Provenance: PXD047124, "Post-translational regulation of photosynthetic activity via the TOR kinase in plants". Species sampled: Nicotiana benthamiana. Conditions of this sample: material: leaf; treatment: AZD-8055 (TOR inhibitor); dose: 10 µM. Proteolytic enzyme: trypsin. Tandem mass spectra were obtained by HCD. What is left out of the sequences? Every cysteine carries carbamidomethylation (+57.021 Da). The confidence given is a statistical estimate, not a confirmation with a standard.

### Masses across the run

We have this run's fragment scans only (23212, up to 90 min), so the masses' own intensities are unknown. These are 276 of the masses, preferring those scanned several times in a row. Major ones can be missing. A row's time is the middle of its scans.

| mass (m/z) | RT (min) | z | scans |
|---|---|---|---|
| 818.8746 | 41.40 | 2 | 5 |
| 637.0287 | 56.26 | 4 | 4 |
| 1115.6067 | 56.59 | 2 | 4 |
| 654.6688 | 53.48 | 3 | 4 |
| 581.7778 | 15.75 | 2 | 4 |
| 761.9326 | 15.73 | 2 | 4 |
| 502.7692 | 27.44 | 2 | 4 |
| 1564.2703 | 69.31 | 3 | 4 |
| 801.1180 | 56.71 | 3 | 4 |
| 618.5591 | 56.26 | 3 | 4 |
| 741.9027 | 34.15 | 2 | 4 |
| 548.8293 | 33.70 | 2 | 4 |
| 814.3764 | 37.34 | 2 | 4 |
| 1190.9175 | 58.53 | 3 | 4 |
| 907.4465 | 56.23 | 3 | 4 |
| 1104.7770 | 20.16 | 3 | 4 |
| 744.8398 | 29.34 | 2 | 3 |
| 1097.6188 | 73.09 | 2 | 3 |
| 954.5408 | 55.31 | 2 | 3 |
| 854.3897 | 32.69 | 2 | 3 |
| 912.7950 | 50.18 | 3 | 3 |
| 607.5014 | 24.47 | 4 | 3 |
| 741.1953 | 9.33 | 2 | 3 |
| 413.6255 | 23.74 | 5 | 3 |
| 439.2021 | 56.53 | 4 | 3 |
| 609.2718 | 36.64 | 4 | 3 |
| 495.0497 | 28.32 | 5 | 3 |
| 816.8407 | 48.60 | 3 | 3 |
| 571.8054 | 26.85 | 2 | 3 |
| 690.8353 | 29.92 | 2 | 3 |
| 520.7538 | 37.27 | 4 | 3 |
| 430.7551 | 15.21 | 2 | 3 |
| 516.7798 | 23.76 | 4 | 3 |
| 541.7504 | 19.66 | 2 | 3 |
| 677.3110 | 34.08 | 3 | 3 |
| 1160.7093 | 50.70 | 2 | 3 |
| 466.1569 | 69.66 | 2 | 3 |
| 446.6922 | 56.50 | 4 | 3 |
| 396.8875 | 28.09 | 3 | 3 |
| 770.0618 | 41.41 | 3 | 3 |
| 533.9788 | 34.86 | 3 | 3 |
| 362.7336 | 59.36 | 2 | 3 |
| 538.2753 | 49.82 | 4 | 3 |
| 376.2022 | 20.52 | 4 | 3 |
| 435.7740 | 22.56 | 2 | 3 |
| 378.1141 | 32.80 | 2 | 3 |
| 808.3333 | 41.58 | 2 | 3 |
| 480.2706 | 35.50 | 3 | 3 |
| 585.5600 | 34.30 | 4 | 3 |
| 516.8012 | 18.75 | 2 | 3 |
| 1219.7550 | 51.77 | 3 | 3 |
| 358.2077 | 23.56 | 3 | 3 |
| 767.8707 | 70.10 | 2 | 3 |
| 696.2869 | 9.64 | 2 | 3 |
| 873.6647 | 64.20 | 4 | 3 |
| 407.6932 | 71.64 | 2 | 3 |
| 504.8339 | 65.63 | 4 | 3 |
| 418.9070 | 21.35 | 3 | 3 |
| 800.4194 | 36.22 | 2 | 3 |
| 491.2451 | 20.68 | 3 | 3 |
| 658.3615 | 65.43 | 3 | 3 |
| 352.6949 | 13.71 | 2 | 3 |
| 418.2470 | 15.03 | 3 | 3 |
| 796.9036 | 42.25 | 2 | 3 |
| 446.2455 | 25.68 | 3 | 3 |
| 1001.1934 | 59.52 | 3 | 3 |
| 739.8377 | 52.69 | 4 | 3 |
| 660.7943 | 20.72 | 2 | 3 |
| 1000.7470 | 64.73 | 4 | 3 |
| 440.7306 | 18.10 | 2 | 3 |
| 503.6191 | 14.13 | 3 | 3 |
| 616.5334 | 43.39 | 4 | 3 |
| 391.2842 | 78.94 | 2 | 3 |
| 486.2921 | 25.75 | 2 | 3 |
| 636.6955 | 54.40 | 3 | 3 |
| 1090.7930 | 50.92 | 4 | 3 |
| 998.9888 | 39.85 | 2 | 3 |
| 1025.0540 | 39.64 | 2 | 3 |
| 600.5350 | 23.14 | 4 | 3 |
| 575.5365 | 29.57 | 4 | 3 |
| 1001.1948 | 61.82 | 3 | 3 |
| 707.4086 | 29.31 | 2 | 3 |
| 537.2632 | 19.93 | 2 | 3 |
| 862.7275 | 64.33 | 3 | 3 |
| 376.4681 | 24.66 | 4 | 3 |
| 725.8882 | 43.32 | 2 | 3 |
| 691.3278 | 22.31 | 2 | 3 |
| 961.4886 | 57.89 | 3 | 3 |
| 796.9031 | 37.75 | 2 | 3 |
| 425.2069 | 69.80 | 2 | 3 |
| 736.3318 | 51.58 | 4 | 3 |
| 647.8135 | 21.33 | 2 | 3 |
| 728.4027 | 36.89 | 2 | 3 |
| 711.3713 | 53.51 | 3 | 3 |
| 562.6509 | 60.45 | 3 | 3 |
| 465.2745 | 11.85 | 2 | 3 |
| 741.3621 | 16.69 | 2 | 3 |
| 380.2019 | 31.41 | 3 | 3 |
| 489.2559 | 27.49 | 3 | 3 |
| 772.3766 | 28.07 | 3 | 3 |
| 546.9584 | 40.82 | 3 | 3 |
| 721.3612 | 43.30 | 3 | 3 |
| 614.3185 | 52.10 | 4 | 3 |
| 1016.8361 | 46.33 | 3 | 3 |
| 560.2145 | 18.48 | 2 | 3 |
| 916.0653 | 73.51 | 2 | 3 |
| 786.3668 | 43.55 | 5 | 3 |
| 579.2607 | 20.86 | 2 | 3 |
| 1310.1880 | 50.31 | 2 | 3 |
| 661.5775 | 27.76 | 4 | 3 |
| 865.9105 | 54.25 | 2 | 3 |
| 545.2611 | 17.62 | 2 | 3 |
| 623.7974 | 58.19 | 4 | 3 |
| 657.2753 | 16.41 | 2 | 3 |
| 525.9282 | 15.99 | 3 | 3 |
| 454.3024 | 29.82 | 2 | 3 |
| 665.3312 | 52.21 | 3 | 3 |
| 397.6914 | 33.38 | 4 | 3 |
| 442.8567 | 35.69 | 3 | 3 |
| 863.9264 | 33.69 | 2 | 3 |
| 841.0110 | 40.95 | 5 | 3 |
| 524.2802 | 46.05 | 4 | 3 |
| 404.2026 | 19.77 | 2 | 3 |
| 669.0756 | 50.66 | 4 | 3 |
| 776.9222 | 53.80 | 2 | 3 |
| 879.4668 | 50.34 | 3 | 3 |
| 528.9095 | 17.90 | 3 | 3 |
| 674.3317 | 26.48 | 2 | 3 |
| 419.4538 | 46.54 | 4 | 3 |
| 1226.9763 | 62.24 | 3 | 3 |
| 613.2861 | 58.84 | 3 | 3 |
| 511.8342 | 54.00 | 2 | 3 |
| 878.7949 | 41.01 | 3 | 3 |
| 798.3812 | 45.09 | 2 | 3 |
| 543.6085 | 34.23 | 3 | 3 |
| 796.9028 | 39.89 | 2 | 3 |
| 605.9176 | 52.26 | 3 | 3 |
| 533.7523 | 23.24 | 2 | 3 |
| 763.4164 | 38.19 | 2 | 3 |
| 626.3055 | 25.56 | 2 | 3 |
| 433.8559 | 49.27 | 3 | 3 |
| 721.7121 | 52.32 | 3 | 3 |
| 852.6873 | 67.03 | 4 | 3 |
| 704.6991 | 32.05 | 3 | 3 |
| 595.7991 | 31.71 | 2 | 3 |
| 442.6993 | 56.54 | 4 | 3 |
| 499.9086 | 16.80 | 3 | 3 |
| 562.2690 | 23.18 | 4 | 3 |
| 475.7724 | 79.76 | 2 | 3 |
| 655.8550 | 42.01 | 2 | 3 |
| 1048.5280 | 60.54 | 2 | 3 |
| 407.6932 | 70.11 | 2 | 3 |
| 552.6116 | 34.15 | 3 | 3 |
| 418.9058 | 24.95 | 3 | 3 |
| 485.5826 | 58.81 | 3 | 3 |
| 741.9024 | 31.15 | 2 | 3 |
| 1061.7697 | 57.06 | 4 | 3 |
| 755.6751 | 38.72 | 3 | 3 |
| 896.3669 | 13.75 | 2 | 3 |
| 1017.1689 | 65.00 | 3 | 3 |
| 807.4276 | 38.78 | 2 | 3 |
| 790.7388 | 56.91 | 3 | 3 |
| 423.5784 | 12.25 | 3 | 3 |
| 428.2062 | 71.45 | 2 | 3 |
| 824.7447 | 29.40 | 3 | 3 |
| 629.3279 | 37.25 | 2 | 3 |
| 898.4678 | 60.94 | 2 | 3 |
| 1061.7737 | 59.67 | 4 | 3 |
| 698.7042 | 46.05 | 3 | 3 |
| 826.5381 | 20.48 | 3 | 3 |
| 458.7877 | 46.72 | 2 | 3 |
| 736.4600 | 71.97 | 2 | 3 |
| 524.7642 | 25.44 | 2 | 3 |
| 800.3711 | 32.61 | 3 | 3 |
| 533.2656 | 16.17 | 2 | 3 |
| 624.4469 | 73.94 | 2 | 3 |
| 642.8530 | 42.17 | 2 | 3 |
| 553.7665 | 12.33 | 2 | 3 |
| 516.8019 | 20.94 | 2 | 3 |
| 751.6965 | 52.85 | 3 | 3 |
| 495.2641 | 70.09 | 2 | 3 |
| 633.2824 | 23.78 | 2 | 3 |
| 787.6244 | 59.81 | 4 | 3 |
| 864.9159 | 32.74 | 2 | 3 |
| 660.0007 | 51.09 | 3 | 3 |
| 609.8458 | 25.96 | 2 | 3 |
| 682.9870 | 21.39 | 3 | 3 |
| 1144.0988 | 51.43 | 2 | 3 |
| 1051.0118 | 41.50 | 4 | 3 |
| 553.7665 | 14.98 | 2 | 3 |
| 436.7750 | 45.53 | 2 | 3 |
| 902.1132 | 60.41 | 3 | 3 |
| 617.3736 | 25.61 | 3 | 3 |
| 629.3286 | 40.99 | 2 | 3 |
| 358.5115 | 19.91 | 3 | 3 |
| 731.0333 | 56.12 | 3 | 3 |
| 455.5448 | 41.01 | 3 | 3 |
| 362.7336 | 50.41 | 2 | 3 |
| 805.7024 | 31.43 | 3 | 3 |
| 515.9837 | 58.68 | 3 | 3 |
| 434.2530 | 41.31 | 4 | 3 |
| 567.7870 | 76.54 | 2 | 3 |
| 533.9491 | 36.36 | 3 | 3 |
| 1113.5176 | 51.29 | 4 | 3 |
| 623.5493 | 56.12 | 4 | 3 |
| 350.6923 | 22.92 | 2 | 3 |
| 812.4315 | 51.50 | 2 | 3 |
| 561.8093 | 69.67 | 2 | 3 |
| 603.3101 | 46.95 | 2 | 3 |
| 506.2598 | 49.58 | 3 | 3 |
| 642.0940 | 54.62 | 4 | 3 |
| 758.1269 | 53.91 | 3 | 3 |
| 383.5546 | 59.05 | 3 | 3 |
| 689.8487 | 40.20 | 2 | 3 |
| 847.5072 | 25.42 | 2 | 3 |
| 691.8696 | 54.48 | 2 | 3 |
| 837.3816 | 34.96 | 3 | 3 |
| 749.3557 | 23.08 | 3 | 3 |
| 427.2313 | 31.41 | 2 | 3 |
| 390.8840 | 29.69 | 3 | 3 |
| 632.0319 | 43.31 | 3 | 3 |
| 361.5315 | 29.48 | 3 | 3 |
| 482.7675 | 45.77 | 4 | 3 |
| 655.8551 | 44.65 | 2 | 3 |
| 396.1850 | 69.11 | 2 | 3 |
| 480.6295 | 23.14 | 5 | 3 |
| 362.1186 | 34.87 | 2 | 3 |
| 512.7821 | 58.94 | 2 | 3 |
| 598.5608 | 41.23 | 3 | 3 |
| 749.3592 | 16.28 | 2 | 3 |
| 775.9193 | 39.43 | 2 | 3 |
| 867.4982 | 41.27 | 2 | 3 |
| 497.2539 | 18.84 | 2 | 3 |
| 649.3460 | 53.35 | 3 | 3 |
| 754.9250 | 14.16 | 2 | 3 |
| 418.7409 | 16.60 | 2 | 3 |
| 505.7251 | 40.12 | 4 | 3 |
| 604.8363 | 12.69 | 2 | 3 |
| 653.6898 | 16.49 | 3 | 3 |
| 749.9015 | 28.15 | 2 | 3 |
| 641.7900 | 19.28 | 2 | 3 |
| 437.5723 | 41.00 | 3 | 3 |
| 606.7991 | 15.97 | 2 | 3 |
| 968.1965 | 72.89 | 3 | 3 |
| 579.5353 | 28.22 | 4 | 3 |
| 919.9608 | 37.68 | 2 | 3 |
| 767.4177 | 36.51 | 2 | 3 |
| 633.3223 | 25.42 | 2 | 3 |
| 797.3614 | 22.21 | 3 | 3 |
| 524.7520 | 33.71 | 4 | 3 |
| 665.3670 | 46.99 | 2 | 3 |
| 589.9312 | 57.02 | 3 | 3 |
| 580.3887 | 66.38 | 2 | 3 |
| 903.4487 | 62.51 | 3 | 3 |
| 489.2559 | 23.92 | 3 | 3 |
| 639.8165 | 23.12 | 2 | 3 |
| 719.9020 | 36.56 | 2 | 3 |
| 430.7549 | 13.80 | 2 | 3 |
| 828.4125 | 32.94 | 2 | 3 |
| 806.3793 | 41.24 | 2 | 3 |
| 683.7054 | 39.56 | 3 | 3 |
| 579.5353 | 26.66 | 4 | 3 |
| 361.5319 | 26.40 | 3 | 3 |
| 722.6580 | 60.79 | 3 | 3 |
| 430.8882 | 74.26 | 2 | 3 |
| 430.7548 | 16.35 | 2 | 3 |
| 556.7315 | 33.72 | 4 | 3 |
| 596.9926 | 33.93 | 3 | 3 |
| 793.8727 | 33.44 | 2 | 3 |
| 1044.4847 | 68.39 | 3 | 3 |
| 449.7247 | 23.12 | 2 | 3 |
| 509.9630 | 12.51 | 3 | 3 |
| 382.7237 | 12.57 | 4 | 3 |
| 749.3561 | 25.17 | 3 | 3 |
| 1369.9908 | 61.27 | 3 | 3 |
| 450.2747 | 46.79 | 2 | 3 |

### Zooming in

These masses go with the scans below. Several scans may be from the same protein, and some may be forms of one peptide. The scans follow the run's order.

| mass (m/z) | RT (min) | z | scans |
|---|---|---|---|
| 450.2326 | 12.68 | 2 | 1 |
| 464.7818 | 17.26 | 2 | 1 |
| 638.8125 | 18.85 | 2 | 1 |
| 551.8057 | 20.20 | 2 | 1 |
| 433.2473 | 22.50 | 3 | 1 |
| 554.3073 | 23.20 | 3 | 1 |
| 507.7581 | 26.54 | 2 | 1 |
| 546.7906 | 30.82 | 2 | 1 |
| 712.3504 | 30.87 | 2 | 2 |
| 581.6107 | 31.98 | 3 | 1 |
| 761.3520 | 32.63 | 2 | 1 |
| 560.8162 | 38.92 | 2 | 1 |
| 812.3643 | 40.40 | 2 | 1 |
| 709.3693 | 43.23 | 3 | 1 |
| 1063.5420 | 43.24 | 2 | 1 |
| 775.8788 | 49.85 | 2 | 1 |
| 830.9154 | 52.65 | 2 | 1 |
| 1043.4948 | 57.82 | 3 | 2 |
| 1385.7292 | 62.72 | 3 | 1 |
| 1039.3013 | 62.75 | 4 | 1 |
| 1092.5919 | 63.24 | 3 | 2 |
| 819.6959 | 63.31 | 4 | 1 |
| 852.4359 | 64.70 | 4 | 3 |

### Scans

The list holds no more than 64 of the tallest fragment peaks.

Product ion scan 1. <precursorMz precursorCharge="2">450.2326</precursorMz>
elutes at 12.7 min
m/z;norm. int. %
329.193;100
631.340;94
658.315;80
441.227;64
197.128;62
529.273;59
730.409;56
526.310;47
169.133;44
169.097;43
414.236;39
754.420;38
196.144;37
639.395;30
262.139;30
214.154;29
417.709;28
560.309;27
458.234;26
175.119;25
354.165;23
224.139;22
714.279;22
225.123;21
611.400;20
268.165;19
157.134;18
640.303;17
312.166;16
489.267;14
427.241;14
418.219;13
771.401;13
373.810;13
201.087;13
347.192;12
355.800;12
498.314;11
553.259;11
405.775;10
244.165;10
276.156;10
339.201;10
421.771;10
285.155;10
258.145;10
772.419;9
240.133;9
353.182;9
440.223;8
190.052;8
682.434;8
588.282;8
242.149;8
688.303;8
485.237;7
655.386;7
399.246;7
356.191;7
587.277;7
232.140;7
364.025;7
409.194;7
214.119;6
Proposed peptides:
1. QLEAEPGR 99%
Marked peaks:
175.119  y1
232.140  y2
329.193  y3
458.234  y4
529.273  y5
658.315  y6
771.401  y7
242.149  b2
312.166  y3-NH3
440.223  y4-H2O
640.303  y6-H2O
224.139  b2-H2O
225.123  b2-NH3
353.182  b3-H2O
354.165  b3-NH3
553.259  b5-H2O
214.154  a2
441.227  prec-H2O++

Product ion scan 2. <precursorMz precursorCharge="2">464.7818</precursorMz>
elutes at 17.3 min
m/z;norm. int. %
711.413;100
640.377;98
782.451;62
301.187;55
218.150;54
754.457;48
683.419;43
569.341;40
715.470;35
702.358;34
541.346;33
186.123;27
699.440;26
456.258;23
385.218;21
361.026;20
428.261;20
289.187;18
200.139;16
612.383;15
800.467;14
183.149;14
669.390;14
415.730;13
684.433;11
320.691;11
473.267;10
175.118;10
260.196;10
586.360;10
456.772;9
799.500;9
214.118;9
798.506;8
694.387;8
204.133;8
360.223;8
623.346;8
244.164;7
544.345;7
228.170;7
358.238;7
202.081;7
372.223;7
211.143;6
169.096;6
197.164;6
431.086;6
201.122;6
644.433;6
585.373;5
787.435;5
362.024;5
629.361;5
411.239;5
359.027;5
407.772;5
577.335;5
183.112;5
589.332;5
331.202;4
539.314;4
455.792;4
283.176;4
Proposed peptides:
1. AKVQAAAAAK 35%
2. another sequence or form 65%
Marked peaks:
218.150  y2
289.187  y3
360.223  y4
200.139  b2
569.341  b6
640.377  b7
320.691  b7++
711.413  b8
782.451  b9
201.122  y2-NH3
183.112  b2-NH3
623.346  b7-NH3
694.387  b8-NH3
541.346  a6
612.383  a7
683.419  a8
754.457  a9
214.118  internal-AAA
Another precursor seems to contribute: KVLITAPGK (2+, m/z 463.81): y2 204.133, b2 228.170, y3 301.187, y4 372.223, y7 699.440, y8 798.506

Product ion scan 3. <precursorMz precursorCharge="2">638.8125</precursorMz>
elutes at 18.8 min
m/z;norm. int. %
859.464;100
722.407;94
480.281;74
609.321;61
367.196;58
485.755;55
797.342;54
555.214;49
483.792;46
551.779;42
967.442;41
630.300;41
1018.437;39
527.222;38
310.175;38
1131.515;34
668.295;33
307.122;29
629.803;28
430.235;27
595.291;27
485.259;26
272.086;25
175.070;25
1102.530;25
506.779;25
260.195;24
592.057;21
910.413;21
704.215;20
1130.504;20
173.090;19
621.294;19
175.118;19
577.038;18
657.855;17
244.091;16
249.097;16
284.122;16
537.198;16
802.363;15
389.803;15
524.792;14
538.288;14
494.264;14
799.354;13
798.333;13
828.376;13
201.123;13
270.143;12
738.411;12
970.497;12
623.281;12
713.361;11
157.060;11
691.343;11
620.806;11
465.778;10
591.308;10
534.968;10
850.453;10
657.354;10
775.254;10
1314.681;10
Proposed peptides:
1. SSDQHLELGYK 99%
Marked peaks:
310.175  y2
367.196  y3
480.281  y4
609.321  y5
722.407  y6
859.464  y7
430.235  y7++
494.264  y8++
1102.530  y9
551.779  y9++
595.291  y10++
175.070  b2
555.214  b5
668.295  b6
797.342  b7
910.413  b8
967.442  b9
1130.504  b10
591.308  y5-H2O
970.497  y8-NH3
485.259  y8-H2O++
485.755  y8-NH3++
157.060  b2-H2O
272.086  b3-H2O
537.198  b5-H2O
629.803  prec-H2O++
630.300  prec-NH3++
244.091  internal-DQ

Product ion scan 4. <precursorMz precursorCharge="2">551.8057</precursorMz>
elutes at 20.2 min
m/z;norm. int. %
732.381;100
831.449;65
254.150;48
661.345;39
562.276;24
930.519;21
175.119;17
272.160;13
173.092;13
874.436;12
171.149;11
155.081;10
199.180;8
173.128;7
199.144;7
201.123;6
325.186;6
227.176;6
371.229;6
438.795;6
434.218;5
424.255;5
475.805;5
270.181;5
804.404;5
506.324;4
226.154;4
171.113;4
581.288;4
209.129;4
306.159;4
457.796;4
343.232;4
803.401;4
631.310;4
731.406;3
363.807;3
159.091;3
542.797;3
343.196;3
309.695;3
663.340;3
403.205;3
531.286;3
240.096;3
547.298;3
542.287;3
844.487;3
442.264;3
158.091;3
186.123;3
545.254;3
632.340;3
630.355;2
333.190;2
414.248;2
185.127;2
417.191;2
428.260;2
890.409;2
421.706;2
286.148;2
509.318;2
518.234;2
Proposed peptides:
1. ATVVAVQQMR 99%
Marked peaks:
175.119  y1
306.159  y2
434.218  y3
562.276  y4
661.345  y5
732.381  y6
831.449  y7
930.519  y8
173.092  b2
272.160  b3
371.229  b4
442.264  b5
158.091  y1-NH3
417.191  y3-NH3
545.254  y4-NH3
155.081  b2-H2O
254.150  b3-H2O
424.255  b5-H2O
343.232  a4
542.797  prec-H2O++
171.113  internal-VA
171.149  internal-VV-CO
173.128  internal-TV-CO
199.144  internal-VV
201.123  internal-TV
270.181  internal-VVA
Another precursor seems to contribute: QELTVEVQR (2+, m/z 551.30): y4 531.286, y5 630.355, y6 731.406, y7 844.487

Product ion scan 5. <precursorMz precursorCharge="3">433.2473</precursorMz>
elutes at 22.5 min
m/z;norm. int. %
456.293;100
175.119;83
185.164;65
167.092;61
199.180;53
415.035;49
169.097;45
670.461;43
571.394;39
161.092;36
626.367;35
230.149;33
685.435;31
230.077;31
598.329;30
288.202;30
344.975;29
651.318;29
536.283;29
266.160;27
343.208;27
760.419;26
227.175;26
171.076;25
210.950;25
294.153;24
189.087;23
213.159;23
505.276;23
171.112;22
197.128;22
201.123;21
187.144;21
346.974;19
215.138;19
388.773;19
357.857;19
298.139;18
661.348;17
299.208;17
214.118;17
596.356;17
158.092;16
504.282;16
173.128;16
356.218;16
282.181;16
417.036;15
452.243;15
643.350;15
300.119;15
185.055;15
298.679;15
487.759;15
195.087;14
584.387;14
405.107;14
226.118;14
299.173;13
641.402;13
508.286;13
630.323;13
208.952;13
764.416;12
Proposed peptides:
1. ILPALM[Oxidation]DGKPAR 98%
Marked peaks:
175.119  y1
343.208  y3
643.350  y6
452.243  y8++
487.759  y9++
536.283  y10++
357.857  y10+++
227.175  b2
158.092  y1-NH3
504.282  y10-CH4SO++
199.180  a2

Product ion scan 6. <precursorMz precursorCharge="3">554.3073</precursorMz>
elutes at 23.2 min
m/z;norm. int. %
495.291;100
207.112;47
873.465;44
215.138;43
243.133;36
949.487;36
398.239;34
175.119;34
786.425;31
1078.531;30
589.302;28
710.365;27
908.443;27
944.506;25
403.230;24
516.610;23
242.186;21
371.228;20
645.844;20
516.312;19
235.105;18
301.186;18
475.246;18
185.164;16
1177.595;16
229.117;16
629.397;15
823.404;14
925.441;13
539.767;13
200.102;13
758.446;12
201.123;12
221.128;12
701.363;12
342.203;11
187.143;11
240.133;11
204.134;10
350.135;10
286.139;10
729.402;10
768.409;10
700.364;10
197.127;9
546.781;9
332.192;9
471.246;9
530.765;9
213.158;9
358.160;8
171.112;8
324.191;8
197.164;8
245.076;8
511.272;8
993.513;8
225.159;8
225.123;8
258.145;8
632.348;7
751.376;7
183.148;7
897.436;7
Proposed peptides:
1. LKELVEYGPHPPPGK 99%
Marked peaks:
204.134  y2
301.186  y3
398.239  y4
495.291  y5
632.348  y6
729.402  y7
786.425  y8
949.487  y9
475.246  y9++
1078.531  y10
539.767  y10++
1177.595  y11
589.302  y11++
645.844  y12++
710.365  y13++
516.610  y14+++
242.186  b2
371.228  b3
530.765  y10-H2O++
701.363  y13-H2O++
225.159  b2-NH3
185.164  internal-LV-CO
201.123  internal-VE-CO
213.158  internal-LV
215.138  internal-EL-CO
225.123  internal-EL-H2O
229.117  internal-VE
240.133  internal-KE-H2O
243.133  internal-EL
258.145  internal-KE
324.191  internal-ELV-H2O
342.203  internal-ELV
350.135  internal-EYG
471.246  internal-ELVE

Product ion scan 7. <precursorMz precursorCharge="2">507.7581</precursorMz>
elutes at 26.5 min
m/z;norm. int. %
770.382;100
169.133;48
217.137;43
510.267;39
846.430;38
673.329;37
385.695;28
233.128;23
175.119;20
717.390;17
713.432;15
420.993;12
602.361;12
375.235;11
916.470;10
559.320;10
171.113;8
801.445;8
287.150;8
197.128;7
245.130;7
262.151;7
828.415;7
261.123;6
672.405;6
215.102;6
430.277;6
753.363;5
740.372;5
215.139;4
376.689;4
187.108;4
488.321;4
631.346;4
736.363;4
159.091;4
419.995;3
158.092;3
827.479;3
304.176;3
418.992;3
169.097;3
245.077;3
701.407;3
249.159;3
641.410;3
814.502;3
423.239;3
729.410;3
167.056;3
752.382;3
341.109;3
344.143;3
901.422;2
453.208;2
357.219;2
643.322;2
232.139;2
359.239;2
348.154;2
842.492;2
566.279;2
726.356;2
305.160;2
Proposed peptides:
1. IMPYSTFR 99%
Marked peaks:
175.119  y1
423.239  y3
510.267  y4
673.329  y5
770.382  y6
385.695  y6++
901.422  y7
245.130  b2
158.092  y1-NH3
304.176  y2-H2O
305.160  y2-NH3
753.363  y6-NH3
376.689  y6-H2O++
217.137  a2
233.128  internal-PY-CO
261.123  internal-PY
348.154  internal-PYS
Another precursor seems to contribute: VDELEAALR (2+, m/z 508.27): b2 215.102, b3 344.143, y3 359.239, y4 430.277, y5 559.320, y6 672.405, y7 801.445, y8 916.470

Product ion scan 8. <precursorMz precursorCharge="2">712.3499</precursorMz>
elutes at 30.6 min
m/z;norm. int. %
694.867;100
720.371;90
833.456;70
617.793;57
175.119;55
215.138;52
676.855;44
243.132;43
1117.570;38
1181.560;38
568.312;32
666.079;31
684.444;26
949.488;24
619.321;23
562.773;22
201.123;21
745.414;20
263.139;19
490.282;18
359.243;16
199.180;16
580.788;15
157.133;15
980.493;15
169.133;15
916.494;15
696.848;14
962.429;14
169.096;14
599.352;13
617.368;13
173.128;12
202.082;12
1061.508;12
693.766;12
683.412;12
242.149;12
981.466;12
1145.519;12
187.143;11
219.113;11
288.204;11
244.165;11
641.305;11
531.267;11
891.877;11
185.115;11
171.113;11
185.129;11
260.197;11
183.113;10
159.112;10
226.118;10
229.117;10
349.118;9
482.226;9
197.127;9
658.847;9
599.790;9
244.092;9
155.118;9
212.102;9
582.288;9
Proposed peptides:
1. IESNM[Oxidation]LTEMALR 99%
Marked peaks:
175.119  y1
288.204  y2
359.243  y3
490.282  y4
619.321  y5
720.371  y6
833.456  y7
980.493  y8
1181.560  y10
243.132  b2
916.494  y8-CH4SO
1117.570  y10-CH4SO
582.288  y10-H2O++
215.138  a2
349.118  internal-SNM[Oxidation]

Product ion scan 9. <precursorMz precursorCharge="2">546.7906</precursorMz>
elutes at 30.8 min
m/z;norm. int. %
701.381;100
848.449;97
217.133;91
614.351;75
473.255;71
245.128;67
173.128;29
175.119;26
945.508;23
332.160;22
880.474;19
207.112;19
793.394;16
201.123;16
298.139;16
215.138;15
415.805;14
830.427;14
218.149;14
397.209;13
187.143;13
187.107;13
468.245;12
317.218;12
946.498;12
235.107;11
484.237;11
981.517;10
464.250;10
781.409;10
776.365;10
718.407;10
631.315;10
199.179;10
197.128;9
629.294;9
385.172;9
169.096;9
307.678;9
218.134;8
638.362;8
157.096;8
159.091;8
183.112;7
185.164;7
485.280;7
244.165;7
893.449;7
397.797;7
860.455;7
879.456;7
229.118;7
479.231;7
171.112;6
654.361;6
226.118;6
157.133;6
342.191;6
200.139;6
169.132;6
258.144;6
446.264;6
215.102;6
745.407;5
Proposed peptides:
1. FPFSPAEVAK 99%
Marked peaks:
218.149  y2
317.218  y3
446.264  y4
614.351  y6
307.678  y6++
701.381  y7
848.449  y8
945.508  y9
473.255  y9++
245.128  b2
479.231  b4
776.365  b7
200.139  y2-H2O
201.123  y2-NH3
342.191  y7-H2O++
464.250  y9-H2O++
217.133  a2
169.096  internal-PA
171.112  internal-VA
207.112  internal-FS-CO
229.118  internal-EV
235.107  internal-FS
298.139  internal-PAE
332.160  internal-PFS
385.172  internal-SPAE
397.209  internal-PAEV
468.245  internal-PAEVA
629.294  internal-PFSPAE
218.134  a2 iso1

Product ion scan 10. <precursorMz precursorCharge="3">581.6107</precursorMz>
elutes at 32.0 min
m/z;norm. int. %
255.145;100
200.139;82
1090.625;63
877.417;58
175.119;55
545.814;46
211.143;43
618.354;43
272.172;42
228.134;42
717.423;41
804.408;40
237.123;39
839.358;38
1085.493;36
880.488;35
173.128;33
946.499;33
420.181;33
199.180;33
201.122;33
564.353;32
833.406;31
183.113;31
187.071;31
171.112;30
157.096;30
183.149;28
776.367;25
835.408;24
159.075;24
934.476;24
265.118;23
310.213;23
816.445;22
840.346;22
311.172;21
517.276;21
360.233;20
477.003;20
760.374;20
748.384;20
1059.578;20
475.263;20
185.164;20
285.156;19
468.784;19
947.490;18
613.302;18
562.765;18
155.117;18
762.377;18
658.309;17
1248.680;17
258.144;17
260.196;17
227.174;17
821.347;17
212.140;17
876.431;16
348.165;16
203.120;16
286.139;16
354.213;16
Proposed peptides: no confident match

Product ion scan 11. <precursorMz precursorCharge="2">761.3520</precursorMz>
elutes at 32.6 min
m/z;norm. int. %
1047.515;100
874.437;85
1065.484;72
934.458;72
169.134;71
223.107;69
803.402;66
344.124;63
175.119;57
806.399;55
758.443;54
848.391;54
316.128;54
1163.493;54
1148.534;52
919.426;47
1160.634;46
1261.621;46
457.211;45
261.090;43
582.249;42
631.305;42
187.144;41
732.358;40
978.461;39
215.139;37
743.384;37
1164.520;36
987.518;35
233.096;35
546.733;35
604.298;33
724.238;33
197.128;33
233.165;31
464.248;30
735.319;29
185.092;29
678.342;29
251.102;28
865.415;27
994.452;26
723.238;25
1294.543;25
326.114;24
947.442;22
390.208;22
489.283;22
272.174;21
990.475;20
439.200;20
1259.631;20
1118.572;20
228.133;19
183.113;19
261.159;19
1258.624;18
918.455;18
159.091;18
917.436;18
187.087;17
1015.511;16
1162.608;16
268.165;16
Proposed peptides:
1. EMLTGAALMDEANR 99%
Marked peaks:
175.119  y1
735.319  y6
848.391  y7
919.426  y8
990.475  y9
1148.534  y11
1261.621  y12
631.305  y12++
261.090  b2
918.455  b9
457.211  b4-H2O
233.096  a2

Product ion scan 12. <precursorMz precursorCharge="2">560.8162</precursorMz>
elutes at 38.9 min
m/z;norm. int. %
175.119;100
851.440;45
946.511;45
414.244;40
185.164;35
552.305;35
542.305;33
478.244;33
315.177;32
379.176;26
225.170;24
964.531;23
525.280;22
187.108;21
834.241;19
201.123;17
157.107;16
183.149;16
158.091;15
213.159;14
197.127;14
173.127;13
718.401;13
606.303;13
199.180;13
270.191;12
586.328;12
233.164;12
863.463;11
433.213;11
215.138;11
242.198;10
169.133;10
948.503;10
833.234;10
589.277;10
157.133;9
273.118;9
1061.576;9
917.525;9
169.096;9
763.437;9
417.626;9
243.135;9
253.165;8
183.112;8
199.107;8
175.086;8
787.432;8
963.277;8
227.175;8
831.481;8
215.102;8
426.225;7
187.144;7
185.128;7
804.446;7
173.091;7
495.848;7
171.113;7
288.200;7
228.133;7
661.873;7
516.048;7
Proposed peptides:
1. RIPFGFIDR 99%
Marked peaks:
175.119  y1
851.440  y7
426.225  y7++
964.531  y8
270.191  b2
718.401  b6
831.481  b7
946.511  b8
157.107  y1-H2O
158.091  y1-NH3
273.118  y2-NH3
253.165  b2-NH3
242.198  a2
552.305  prec-NH3++

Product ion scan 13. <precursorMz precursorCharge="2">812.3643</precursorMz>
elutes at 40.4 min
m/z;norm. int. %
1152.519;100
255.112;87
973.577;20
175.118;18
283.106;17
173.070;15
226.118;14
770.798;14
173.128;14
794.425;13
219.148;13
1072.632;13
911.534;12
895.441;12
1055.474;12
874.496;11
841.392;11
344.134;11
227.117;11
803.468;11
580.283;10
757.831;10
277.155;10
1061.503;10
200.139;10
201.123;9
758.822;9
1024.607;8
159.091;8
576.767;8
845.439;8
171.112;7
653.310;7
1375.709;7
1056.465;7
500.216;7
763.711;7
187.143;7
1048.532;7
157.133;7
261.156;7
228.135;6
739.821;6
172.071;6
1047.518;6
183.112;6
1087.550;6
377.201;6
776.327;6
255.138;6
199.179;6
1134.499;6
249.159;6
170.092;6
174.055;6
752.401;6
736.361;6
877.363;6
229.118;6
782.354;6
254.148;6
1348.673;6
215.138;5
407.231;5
Proposed peptides: not identified

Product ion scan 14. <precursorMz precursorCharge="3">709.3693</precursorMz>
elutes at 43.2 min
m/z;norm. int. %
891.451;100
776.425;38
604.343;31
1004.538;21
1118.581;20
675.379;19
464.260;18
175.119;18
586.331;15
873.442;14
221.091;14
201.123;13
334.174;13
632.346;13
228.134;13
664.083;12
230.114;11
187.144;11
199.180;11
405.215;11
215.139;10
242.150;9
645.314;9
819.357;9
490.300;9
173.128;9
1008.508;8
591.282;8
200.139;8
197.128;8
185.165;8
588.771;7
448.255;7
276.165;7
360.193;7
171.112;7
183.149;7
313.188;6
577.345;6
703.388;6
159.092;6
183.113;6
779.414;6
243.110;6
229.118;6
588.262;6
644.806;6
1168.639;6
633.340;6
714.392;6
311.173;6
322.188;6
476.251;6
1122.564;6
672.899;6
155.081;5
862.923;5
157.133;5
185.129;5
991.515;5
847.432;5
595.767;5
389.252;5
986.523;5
Proposed peptides:
1. YGLAAGVFTQNIDTANTLTR 99%
Marked peaks:
175.119  y1
276.165  y2
389.252  y3
490.300  y4
604.343  y5
675.379  y6
776.425  y7
891.451  y8
1004.538  y9
1118.581  y10
221.091  b2
334.174  b3
405.215  b4
476.251  b5
632.346  b7
779.414  b8
1008.508  b10
1122.564  b11
586.331  y5-H2O
873.442  y8-H2O
986.523  y9-H2O
448.255  a5
157.133  internal-LA-CO
171.112  internal-GL
185.129  internal-LA
187.144  internal-TL-CO
197.128  internal-TL-H2O
200.139  internal-NI-CO
201.123  internal-ID-CO
215.139  internal-TL
228.134  internal-NI
229.118  internal-ID
230.114  internal-TQ
242.150  internal-GLA
243.110  internal-QN
313.188  internal-GLAA

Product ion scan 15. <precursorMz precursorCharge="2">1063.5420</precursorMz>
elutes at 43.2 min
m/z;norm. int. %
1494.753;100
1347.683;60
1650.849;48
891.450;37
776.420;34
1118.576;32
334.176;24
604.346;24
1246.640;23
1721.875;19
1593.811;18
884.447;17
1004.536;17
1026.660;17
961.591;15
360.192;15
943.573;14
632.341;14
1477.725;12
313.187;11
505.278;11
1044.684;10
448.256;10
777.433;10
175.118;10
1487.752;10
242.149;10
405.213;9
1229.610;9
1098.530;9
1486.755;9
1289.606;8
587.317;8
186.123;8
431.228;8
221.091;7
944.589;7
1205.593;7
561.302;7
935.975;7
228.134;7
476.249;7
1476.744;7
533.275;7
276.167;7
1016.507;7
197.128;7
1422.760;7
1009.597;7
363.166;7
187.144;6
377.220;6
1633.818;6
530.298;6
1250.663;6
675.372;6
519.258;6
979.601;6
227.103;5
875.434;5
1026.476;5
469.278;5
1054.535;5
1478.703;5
Same neutral mass as scan 14, in a different charge state and at about the same time. The peaks in common include that scan's y1, y2, y5, y6, y7, y8, y9 and y10.
Proposed peptides:
1. YGLAAGVFTQNIDTANTLTR 90%
Marked peaks:
175.118  y1
276.167  y2
604.346  y5
675.372  y6
776.420  y7
891.450  y8
1004.536  y9
1118.576  y10
1246.640  y11
1347.683  y12
1494.753  y13
1593.811  y14
1650.849  y15
1721.875  y16
221.091  b2
334.176  b3
405.213  b4
476.249  b5
533.275  b6
632.341  b7
587.317  y5-NH3
1229.610  y11-NH3
1476.744  y13-H2O
1477.725  y13-NH3
1633.818  y15-NH3
377.220  a4
448.256  a5
505.278  a6
1054.535  prec-H2O++
228.134  internal-NI
242.149  internal-GLA
313.187  internal-GLAA

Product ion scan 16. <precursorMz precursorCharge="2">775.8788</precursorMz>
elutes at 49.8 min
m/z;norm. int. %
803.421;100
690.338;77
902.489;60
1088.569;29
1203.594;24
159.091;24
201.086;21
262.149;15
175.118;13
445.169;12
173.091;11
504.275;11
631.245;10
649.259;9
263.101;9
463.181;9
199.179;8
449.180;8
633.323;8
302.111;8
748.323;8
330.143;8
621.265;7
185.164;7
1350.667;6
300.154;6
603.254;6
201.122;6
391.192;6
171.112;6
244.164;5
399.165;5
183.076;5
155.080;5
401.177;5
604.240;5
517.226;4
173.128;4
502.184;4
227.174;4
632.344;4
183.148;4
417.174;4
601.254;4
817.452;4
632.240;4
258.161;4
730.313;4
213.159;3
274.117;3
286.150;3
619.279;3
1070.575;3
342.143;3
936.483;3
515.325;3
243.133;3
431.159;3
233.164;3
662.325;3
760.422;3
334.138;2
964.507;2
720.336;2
Proposed peptides:
1. EAFDWVIGEIESR 99%
Marked peaks:
175.118  y1
262.149  y2
391.192  y3
504.275  y4
633.323  y5
690.338  y6
803.421  y7
902.489  y8
1088.569  y9
1203.594  y10
1350.667  y11
201.086  b2
463.181  b4
649.259  b5
748.323  b6
183.076  b2-H2O
330.143  b3-H2O
445.169  b4-H2O
631.245  b5-H2O
730.313  b6-H2O
173.091  a2
621.265  a5
720.336  a6
171.112  internal-IG
185.164  internal-VI-CO
213.159  internal-VI
243.133  internal-EI
263.101  internal-FD
274.117  internal-DW-CO
300.154  internal-IGE
302.111  internal-DW
334.138  internal-AFD
401.177  internal-DWV
449.180  internal-FDW
159.091  imm. W

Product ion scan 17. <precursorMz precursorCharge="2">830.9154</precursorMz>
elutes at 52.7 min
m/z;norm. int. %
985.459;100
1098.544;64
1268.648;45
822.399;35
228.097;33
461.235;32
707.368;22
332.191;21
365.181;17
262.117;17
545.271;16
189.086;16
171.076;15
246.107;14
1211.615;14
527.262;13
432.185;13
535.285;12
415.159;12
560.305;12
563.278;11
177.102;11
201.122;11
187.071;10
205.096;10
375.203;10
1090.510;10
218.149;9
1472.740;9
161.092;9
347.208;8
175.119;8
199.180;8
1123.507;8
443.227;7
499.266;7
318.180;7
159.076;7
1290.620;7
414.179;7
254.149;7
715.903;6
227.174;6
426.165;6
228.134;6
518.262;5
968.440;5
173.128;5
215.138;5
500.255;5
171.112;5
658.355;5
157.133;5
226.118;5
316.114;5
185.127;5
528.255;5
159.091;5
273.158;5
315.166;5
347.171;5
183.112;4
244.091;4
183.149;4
Proposed peptides:
1. STGFGLIYDFVENAK 75%
2. another sequence or form 25%
Marked peaks:
218.149  y2
332.191  y3
461.235  y4
560.305  y5
707.368  y6
822.399  y7
985.459  y8
1098.544  y9
1211.615  y10
1268.648  y11
1472.740  y13
189.086  b2
246.107  b3
563.278  b6
201.122  y2-NH3
315.166  y3-NH3
443.227  y4-H2O
968.440  y8-NH3
171.076  b2-H2O
228.097  b3-H2O
432.185  b5-H2O
545.271  b6-H2O
658.355  b7-H2O
161.092  a2
535.285  a6
159.076  internal-TG
171.112  internal-GL
177.102  internal-GF-CO
199.180  internal-LI-CO
205.096  internal-GF
227.174  internal-LI
244.091  internal-EN
262.117  internal-GFG
318.180  internal-FGL
375.203  internal-GFGL
426.165  internal-YDF

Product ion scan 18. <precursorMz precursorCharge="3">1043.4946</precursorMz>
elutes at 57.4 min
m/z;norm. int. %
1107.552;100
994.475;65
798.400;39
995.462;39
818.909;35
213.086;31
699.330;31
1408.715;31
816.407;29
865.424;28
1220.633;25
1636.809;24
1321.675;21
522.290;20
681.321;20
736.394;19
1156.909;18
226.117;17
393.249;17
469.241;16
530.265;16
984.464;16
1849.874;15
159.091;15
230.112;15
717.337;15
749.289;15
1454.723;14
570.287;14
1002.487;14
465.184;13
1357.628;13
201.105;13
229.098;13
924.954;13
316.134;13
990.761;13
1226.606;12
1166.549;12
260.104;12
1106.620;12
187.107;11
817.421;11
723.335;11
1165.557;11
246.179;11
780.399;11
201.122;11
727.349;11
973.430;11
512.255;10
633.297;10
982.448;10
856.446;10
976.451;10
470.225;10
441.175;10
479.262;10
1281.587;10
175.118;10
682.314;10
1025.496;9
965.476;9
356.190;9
Proposed peptides:
1. SVTQATEVWYDPDPMSTLIEEDVEFVK 99%
Marked peaks:
246.179  y2
393.249  y3
522.290  y4
736.394  y6
865.424  y7
994.475  y8
1107.552  y9
1220.633  y10
1321.675  y11
1408.715  y12
1636.809  y14
818.909  y14++
924.954  y16++
982.448  y17++
187.107  b2
717.337  b7
816.407  b8
1002.487  b9
1165.557  b10
976.451  y8-H2O
469.241  b5-H2O
470.225  b5-NH3
570.287  b6-H2O
699.330  b7-H2O
798.400  b8-H2O
984.464  b9-H2O
201.105  internal-PM-CO
201.122  internal-VT
213.086  internal-DP
229.098  internal-PM
230.112  internal-TQ
316.134  internal-PMS
441.175  internal-PDPM
530.265  internal-PMSTL
159.091  imm. W

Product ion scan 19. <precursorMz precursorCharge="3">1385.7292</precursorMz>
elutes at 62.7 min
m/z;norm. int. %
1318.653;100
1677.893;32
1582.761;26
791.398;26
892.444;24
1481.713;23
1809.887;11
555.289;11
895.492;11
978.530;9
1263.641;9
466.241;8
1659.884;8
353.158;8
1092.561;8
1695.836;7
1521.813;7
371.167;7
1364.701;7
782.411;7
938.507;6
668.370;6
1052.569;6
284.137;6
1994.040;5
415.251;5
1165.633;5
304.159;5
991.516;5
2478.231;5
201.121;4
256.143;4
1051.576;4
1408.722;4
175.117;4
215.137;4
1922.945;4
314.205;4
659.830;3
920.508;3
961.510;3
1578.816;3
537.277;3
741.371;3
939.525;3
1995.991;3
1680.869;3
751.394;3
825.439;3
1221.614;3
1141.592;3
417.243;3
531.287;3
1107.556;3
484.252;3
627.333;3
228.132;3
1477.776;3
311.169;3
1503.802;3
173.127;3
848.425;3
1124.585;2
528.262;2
Proposed peptides:
1. TVITPDPTINIDQLGVPWSIALNLTYPETVTPYNIER isolated at M+1 99%
Marked peaks:
175.117  y1
304.159  y2
417.243  y3
531.287  y4
791.398  y6
892.444  y7
991.516  y8
1092.561  y9
1221.614  y10
1318.653  y11
659.830  y11++
1481.713  y12
741.371  y12++
1582.761  y13
1695.836  y14
848.425  y14++
1809.887  y15
1922.945  y16
201.121  b2
314.205  b3
415.251  b4
627.333  b6
825.439  b8
938.507  b9
1165.633  b11
1408.722  b13
1521.813  b14
1578.816  b15
1677.893  b16
1364.701  y24-H2O++
920.508  b9-H2O
1263.641  b12-NH3
1503.802  b14-H2O
1659.884  b16-H2O
173.127  a2
215.137  internal-IT
228.132  internal-IN
256.143  internal-PW-CO
284.137  internal-PW
353.158  internal-PWS-H2O
371.167  internal-PWS
484.252  internal-PWSI
528.262  internal-PETVT
555.289  internal-PWSIA
668.370  internal-PWSIAL

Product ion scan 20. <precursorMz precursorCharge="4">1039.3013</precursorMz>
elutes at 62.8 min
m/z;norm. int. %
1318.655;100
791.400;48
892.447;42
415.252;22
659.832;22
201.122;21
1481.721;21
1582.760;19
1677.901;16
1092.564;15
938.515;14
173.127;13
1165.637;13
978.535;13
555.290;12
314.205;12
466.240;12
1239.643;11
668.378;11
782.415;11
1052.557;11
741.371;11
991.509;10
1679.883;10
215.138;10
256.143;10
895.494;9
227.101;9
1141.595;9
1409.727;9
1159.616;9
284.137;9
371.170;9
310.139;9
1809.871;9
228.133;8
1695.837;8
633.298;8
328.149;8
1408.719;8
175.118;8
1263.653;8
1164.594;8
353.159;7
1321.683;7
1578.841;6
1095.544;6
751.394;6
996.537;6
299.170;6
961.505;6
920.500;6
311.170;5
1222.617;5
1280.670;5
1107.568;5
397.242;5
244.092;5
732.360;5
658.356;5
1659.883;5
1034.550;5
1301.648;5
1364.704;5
Proposed peptides:
1. TVITPDPTINIDQLGVPWSIALNLTYPETVTPYNIER 99%
Marked peaks:
175.118  y1
791.400  y6
892.447  y7
991.509  y8
1092.564  y9
1318.655  y11
659.832  y11++
1481.721  y12
741.371  y12++
1582.760  y13
1695.837  y14
1809.871  y15
201.122  b2
314.205  b3
415.252  b4
938.515  b9
1052.557  b10
1165.637  b11
1280.670  b12
1408.719  b13
1578.841  b15
1677.901  b16
1301.648  y11-NH3
732.360  y12-H2O++
1364.704  y24-H2O++
397.242  b4-H2O
920.500  b9-H2O
1034.550  b10-H2O
1263.653  b12-NH3
1659.883  b16-H2O
173.127  a2
215.138  internal-IT
227.101  internal-PE
228.133  internal-IN
244.092  internal-DQ
256.143  internal-PW-CO
284.137  internal-PW
299.170  internal-QLG
310.139  internal-PDP
328.149  internal-PET
353.159  internal-PWS-H2O
371.170  internal-PWS
555.290  internal-PWSIA
1409.727  b13 iso1

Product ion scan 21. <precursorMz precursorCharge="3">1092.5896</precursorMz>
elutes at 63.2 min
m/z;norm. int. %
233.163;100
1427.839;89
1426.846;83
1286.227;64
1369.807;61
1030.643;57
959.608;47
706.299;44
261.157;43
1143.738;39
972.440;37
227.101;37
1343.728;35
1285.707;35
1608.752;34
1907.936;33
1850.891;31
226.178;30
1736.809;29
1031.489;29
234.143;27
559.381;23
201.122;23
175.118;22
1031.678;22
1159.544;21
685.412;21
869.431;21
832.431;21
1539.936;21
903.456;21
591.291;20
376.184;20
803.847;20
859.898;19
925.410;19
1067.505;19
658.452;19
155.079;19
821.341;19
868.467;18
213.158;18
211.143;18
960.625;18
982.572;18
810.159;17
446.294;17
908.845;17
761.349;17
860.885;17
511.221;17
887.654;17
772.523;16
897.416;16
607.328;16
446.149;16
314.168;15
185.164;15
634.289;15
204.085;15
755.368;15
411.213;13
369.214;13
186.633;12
Proposed peptides:
1. FIDNTDPAGIDHQIAQLGPELASTLVIVISK 99%
Marked peaks:
234.143  y2
446.294  y4
559.381  y5
658.452  y6
959.608  y9
1030.643  y10
1143.738  y11
1369.807  y13
685.412  y13++
1426.846  y14
1539.936  y15
1285.707  y25++
261.157  b2
376.184  b3
706.299  b6
1608.752  b15
1736.809  b16
859.898  b16-H2O++
233.163  a2
155.079  internal-GP
185.164  internal-LV-CO
201.122  internal-IS
213.158  internal-LV
227.101  internal-PE
314.168  internal-ELA
446.149  internal-DNTD
1427.839  y14 iso1

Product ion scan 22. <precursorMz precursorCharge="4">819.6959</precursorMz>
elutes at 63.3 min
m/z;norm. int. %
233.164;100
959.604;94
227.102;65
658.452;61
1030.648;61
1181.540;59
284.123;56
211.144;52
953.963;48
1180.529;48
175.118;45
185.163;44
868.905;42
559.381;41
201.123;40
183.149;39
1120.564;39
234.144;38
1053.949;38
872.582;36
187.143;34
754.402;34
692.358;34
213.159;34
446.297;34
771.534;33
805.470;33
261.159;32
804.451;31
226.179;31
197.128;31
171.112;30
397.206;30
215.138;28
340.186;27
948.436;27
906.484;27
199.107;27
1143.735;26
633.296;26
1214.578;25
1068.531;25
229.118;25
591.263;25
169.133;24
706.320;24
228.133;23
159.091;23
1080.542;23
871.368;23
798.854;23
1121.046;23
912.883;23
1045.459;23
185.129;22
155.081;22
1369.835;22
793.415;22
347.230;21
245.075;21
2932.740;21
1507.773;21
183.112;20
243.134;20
The same neutral mass as scan 21, in a different charge state and at about the same time. The peaks in common include scan 21's y2, y4, y5, y6, y9, y10, y11 and y13.
Proposed peptides:
1. FIDNTDPAGIDHQIAQLGPELASTLVIVISK 90%
Marked peaks:
234.144  y2
347.230  y3
446.297  y4
559.381  y5
658.452  y6
771.534  y7
872.582  y8
959.604  y9
1030.648  y10
1143.735  y11
1369.835  y13
261.159  b2
868.905  b16++
953.963  b18++
215.138  y4-NH3++
233.164  a2
284.123  internal-DPA
340.186  internal-PEL
397.206  internal-LGPE

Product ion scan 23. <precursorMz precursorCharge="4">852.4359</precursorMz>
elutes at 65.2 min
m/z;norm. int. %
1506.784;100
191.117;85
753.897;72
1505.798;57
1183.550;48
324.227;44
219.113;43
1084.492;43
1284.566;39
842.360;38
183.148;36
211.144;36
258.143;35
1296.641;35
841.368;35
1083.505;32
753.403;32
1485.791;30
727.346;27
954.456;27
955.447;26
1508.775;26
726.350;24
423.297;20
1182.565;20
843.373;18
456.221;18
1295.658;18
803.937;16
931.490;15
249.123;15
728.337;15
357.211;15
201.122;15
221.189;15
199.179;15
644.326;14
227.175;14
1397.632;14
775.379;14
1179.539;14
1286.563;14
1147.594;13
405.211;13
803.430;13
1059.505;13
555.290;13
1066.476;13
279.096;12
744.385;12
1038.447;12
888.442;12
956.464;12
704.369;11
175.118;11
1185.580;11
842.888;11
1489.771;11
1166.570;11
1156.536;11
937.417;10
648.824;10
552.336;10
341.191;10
Proposed peptides: not identified

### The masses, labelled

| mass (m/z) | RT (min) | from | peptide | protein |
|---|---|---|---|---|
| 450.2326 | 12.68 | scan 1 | QLEAEPGR | DNA-directed RNA polymerase subunit (A0A1U7WNT2) |
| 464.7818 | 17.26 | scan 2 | AKVQAAAAAK (only a guess) | Probable glutathione S-transferase (A0A1S3YTX6), if the peptide is right |
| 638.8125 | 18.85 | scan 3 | SSDQHLELGYK | DNA-directed RNA polymerase subunit (A0A1U7WNT2) |
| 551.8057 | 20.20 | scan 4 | ATVVAVQQMR | Small ribosomal subunit protein uS5c (A0A1U7XA87) |
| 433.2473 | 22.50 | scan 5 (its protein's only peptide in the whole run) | ILPALM[Oxidation]DGKPAR | Obg-like ATPase 1 (A0A1U7YRC2) (rests on one peptide) |
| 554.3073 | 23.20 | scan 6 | LKELVEYGPHPPPGK | DNA-directed RNA polymerase subunit (A0A1U7WNT2) |
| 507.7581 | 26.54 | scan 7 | IMPYSTFR | DNA-directed RNA polymerase subunit (A0A1U7WNT2) |
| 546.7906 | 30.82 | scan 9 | FPFSPAEVAK | DNA-directed RNA polymerase subunit (A0A1U7WNT2) |
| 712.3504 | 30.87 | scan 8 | IESNM[Oxidation]LTEMALR | DNA-directed RNA polymerase subunit (A0A1U7WNT2) |
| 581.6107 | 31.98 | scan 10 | unlabelled | - |
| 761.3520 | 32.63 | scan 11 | EMLTGAALMDEANR | Glucose-6-phosphate isomerase (A0A1U7W784) |
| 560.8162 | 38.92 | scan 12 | RIPFGFIDR | DNA-directed RNA polymerase subunit (A0A1U7WNT2) |
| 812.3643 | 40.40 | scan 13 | unlabelled | - |
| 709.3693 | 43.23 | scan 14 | YGLAAGVFTQNIDTANTLTR | a variant or close relative of Aldehyde dehydrogenase family 2 member B4, mitochondrial isoform X1 (A0A1S4AFY8) |
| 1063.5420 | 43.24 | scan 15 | YGLAAGVFTQNIDTANTLTR | a variant or close relative of Aldehyde dehydrogenase family 2 member B4, mitochondrial isoform X1 (A0A1S4AFY8) |
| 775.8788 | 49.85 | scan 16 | EAFDWVIGEIESR | DNA-directed RNA polymerase subunit (A0A1U7WNT2) |
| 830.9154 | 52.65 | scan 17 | STGFGLIYDFVENAK (uncertain) | - |
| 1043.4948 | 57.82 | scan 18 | SVTQATEVWYDPDPMSTLIEEDVEFVK | DNA-directed RNA polymerase subunit (A0A1U7WNT2) |
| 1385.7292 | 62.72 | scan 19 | TVITPDPTINIDQLGVPWSIALNLTYPETVTPYNIER isolated at M+1 | DNA-directed RNA polymerase subunit (A0A1U7WNT2) |
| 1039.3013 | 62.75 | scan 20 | TVITPDPTINIDQLGVPWSIALNLTYPETVTPYNIER | DNA-directed RNA polymerase subunit (A0A1U7WNT2) |
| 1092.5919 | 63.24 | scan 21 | FIDNTDPAGIDHQIAQLGPELASTLVIVISK | Glucose-6-phosphate isomerase (A0A1U7W784) |
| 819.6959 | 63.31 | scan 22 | FIDNTDPAGIDHQIAQLGPELASTLVIVISK | Glucose-6-phosphate isomerase (A0A1U7W784) |
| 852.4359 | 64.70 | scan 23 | unlabelled | - |

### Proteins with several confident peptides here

- Scans 1, 3, 6, 7, 8, 9, 12, 16, 18, 19 and 20: 10 peptides of DNA-directed RNA polymerase subunit (LOC104226138, A0A1U7WNT2, Nicotiana sylvestris). These scans cover residues 5-14, 361-412, 434-444, 475-482, 719-726, 792-800, 1059-1071, 1164-1190 and 1282-1293 of its 1846 residues.
- Scans 11, 21 and 22: 2 peptides of Glucose-6-phosphate isomerase (LOC104220853, A0A1U7W784, Nicotiana sylvestris). These scans cover residues 219-249 and 331-344 of its 615 residues.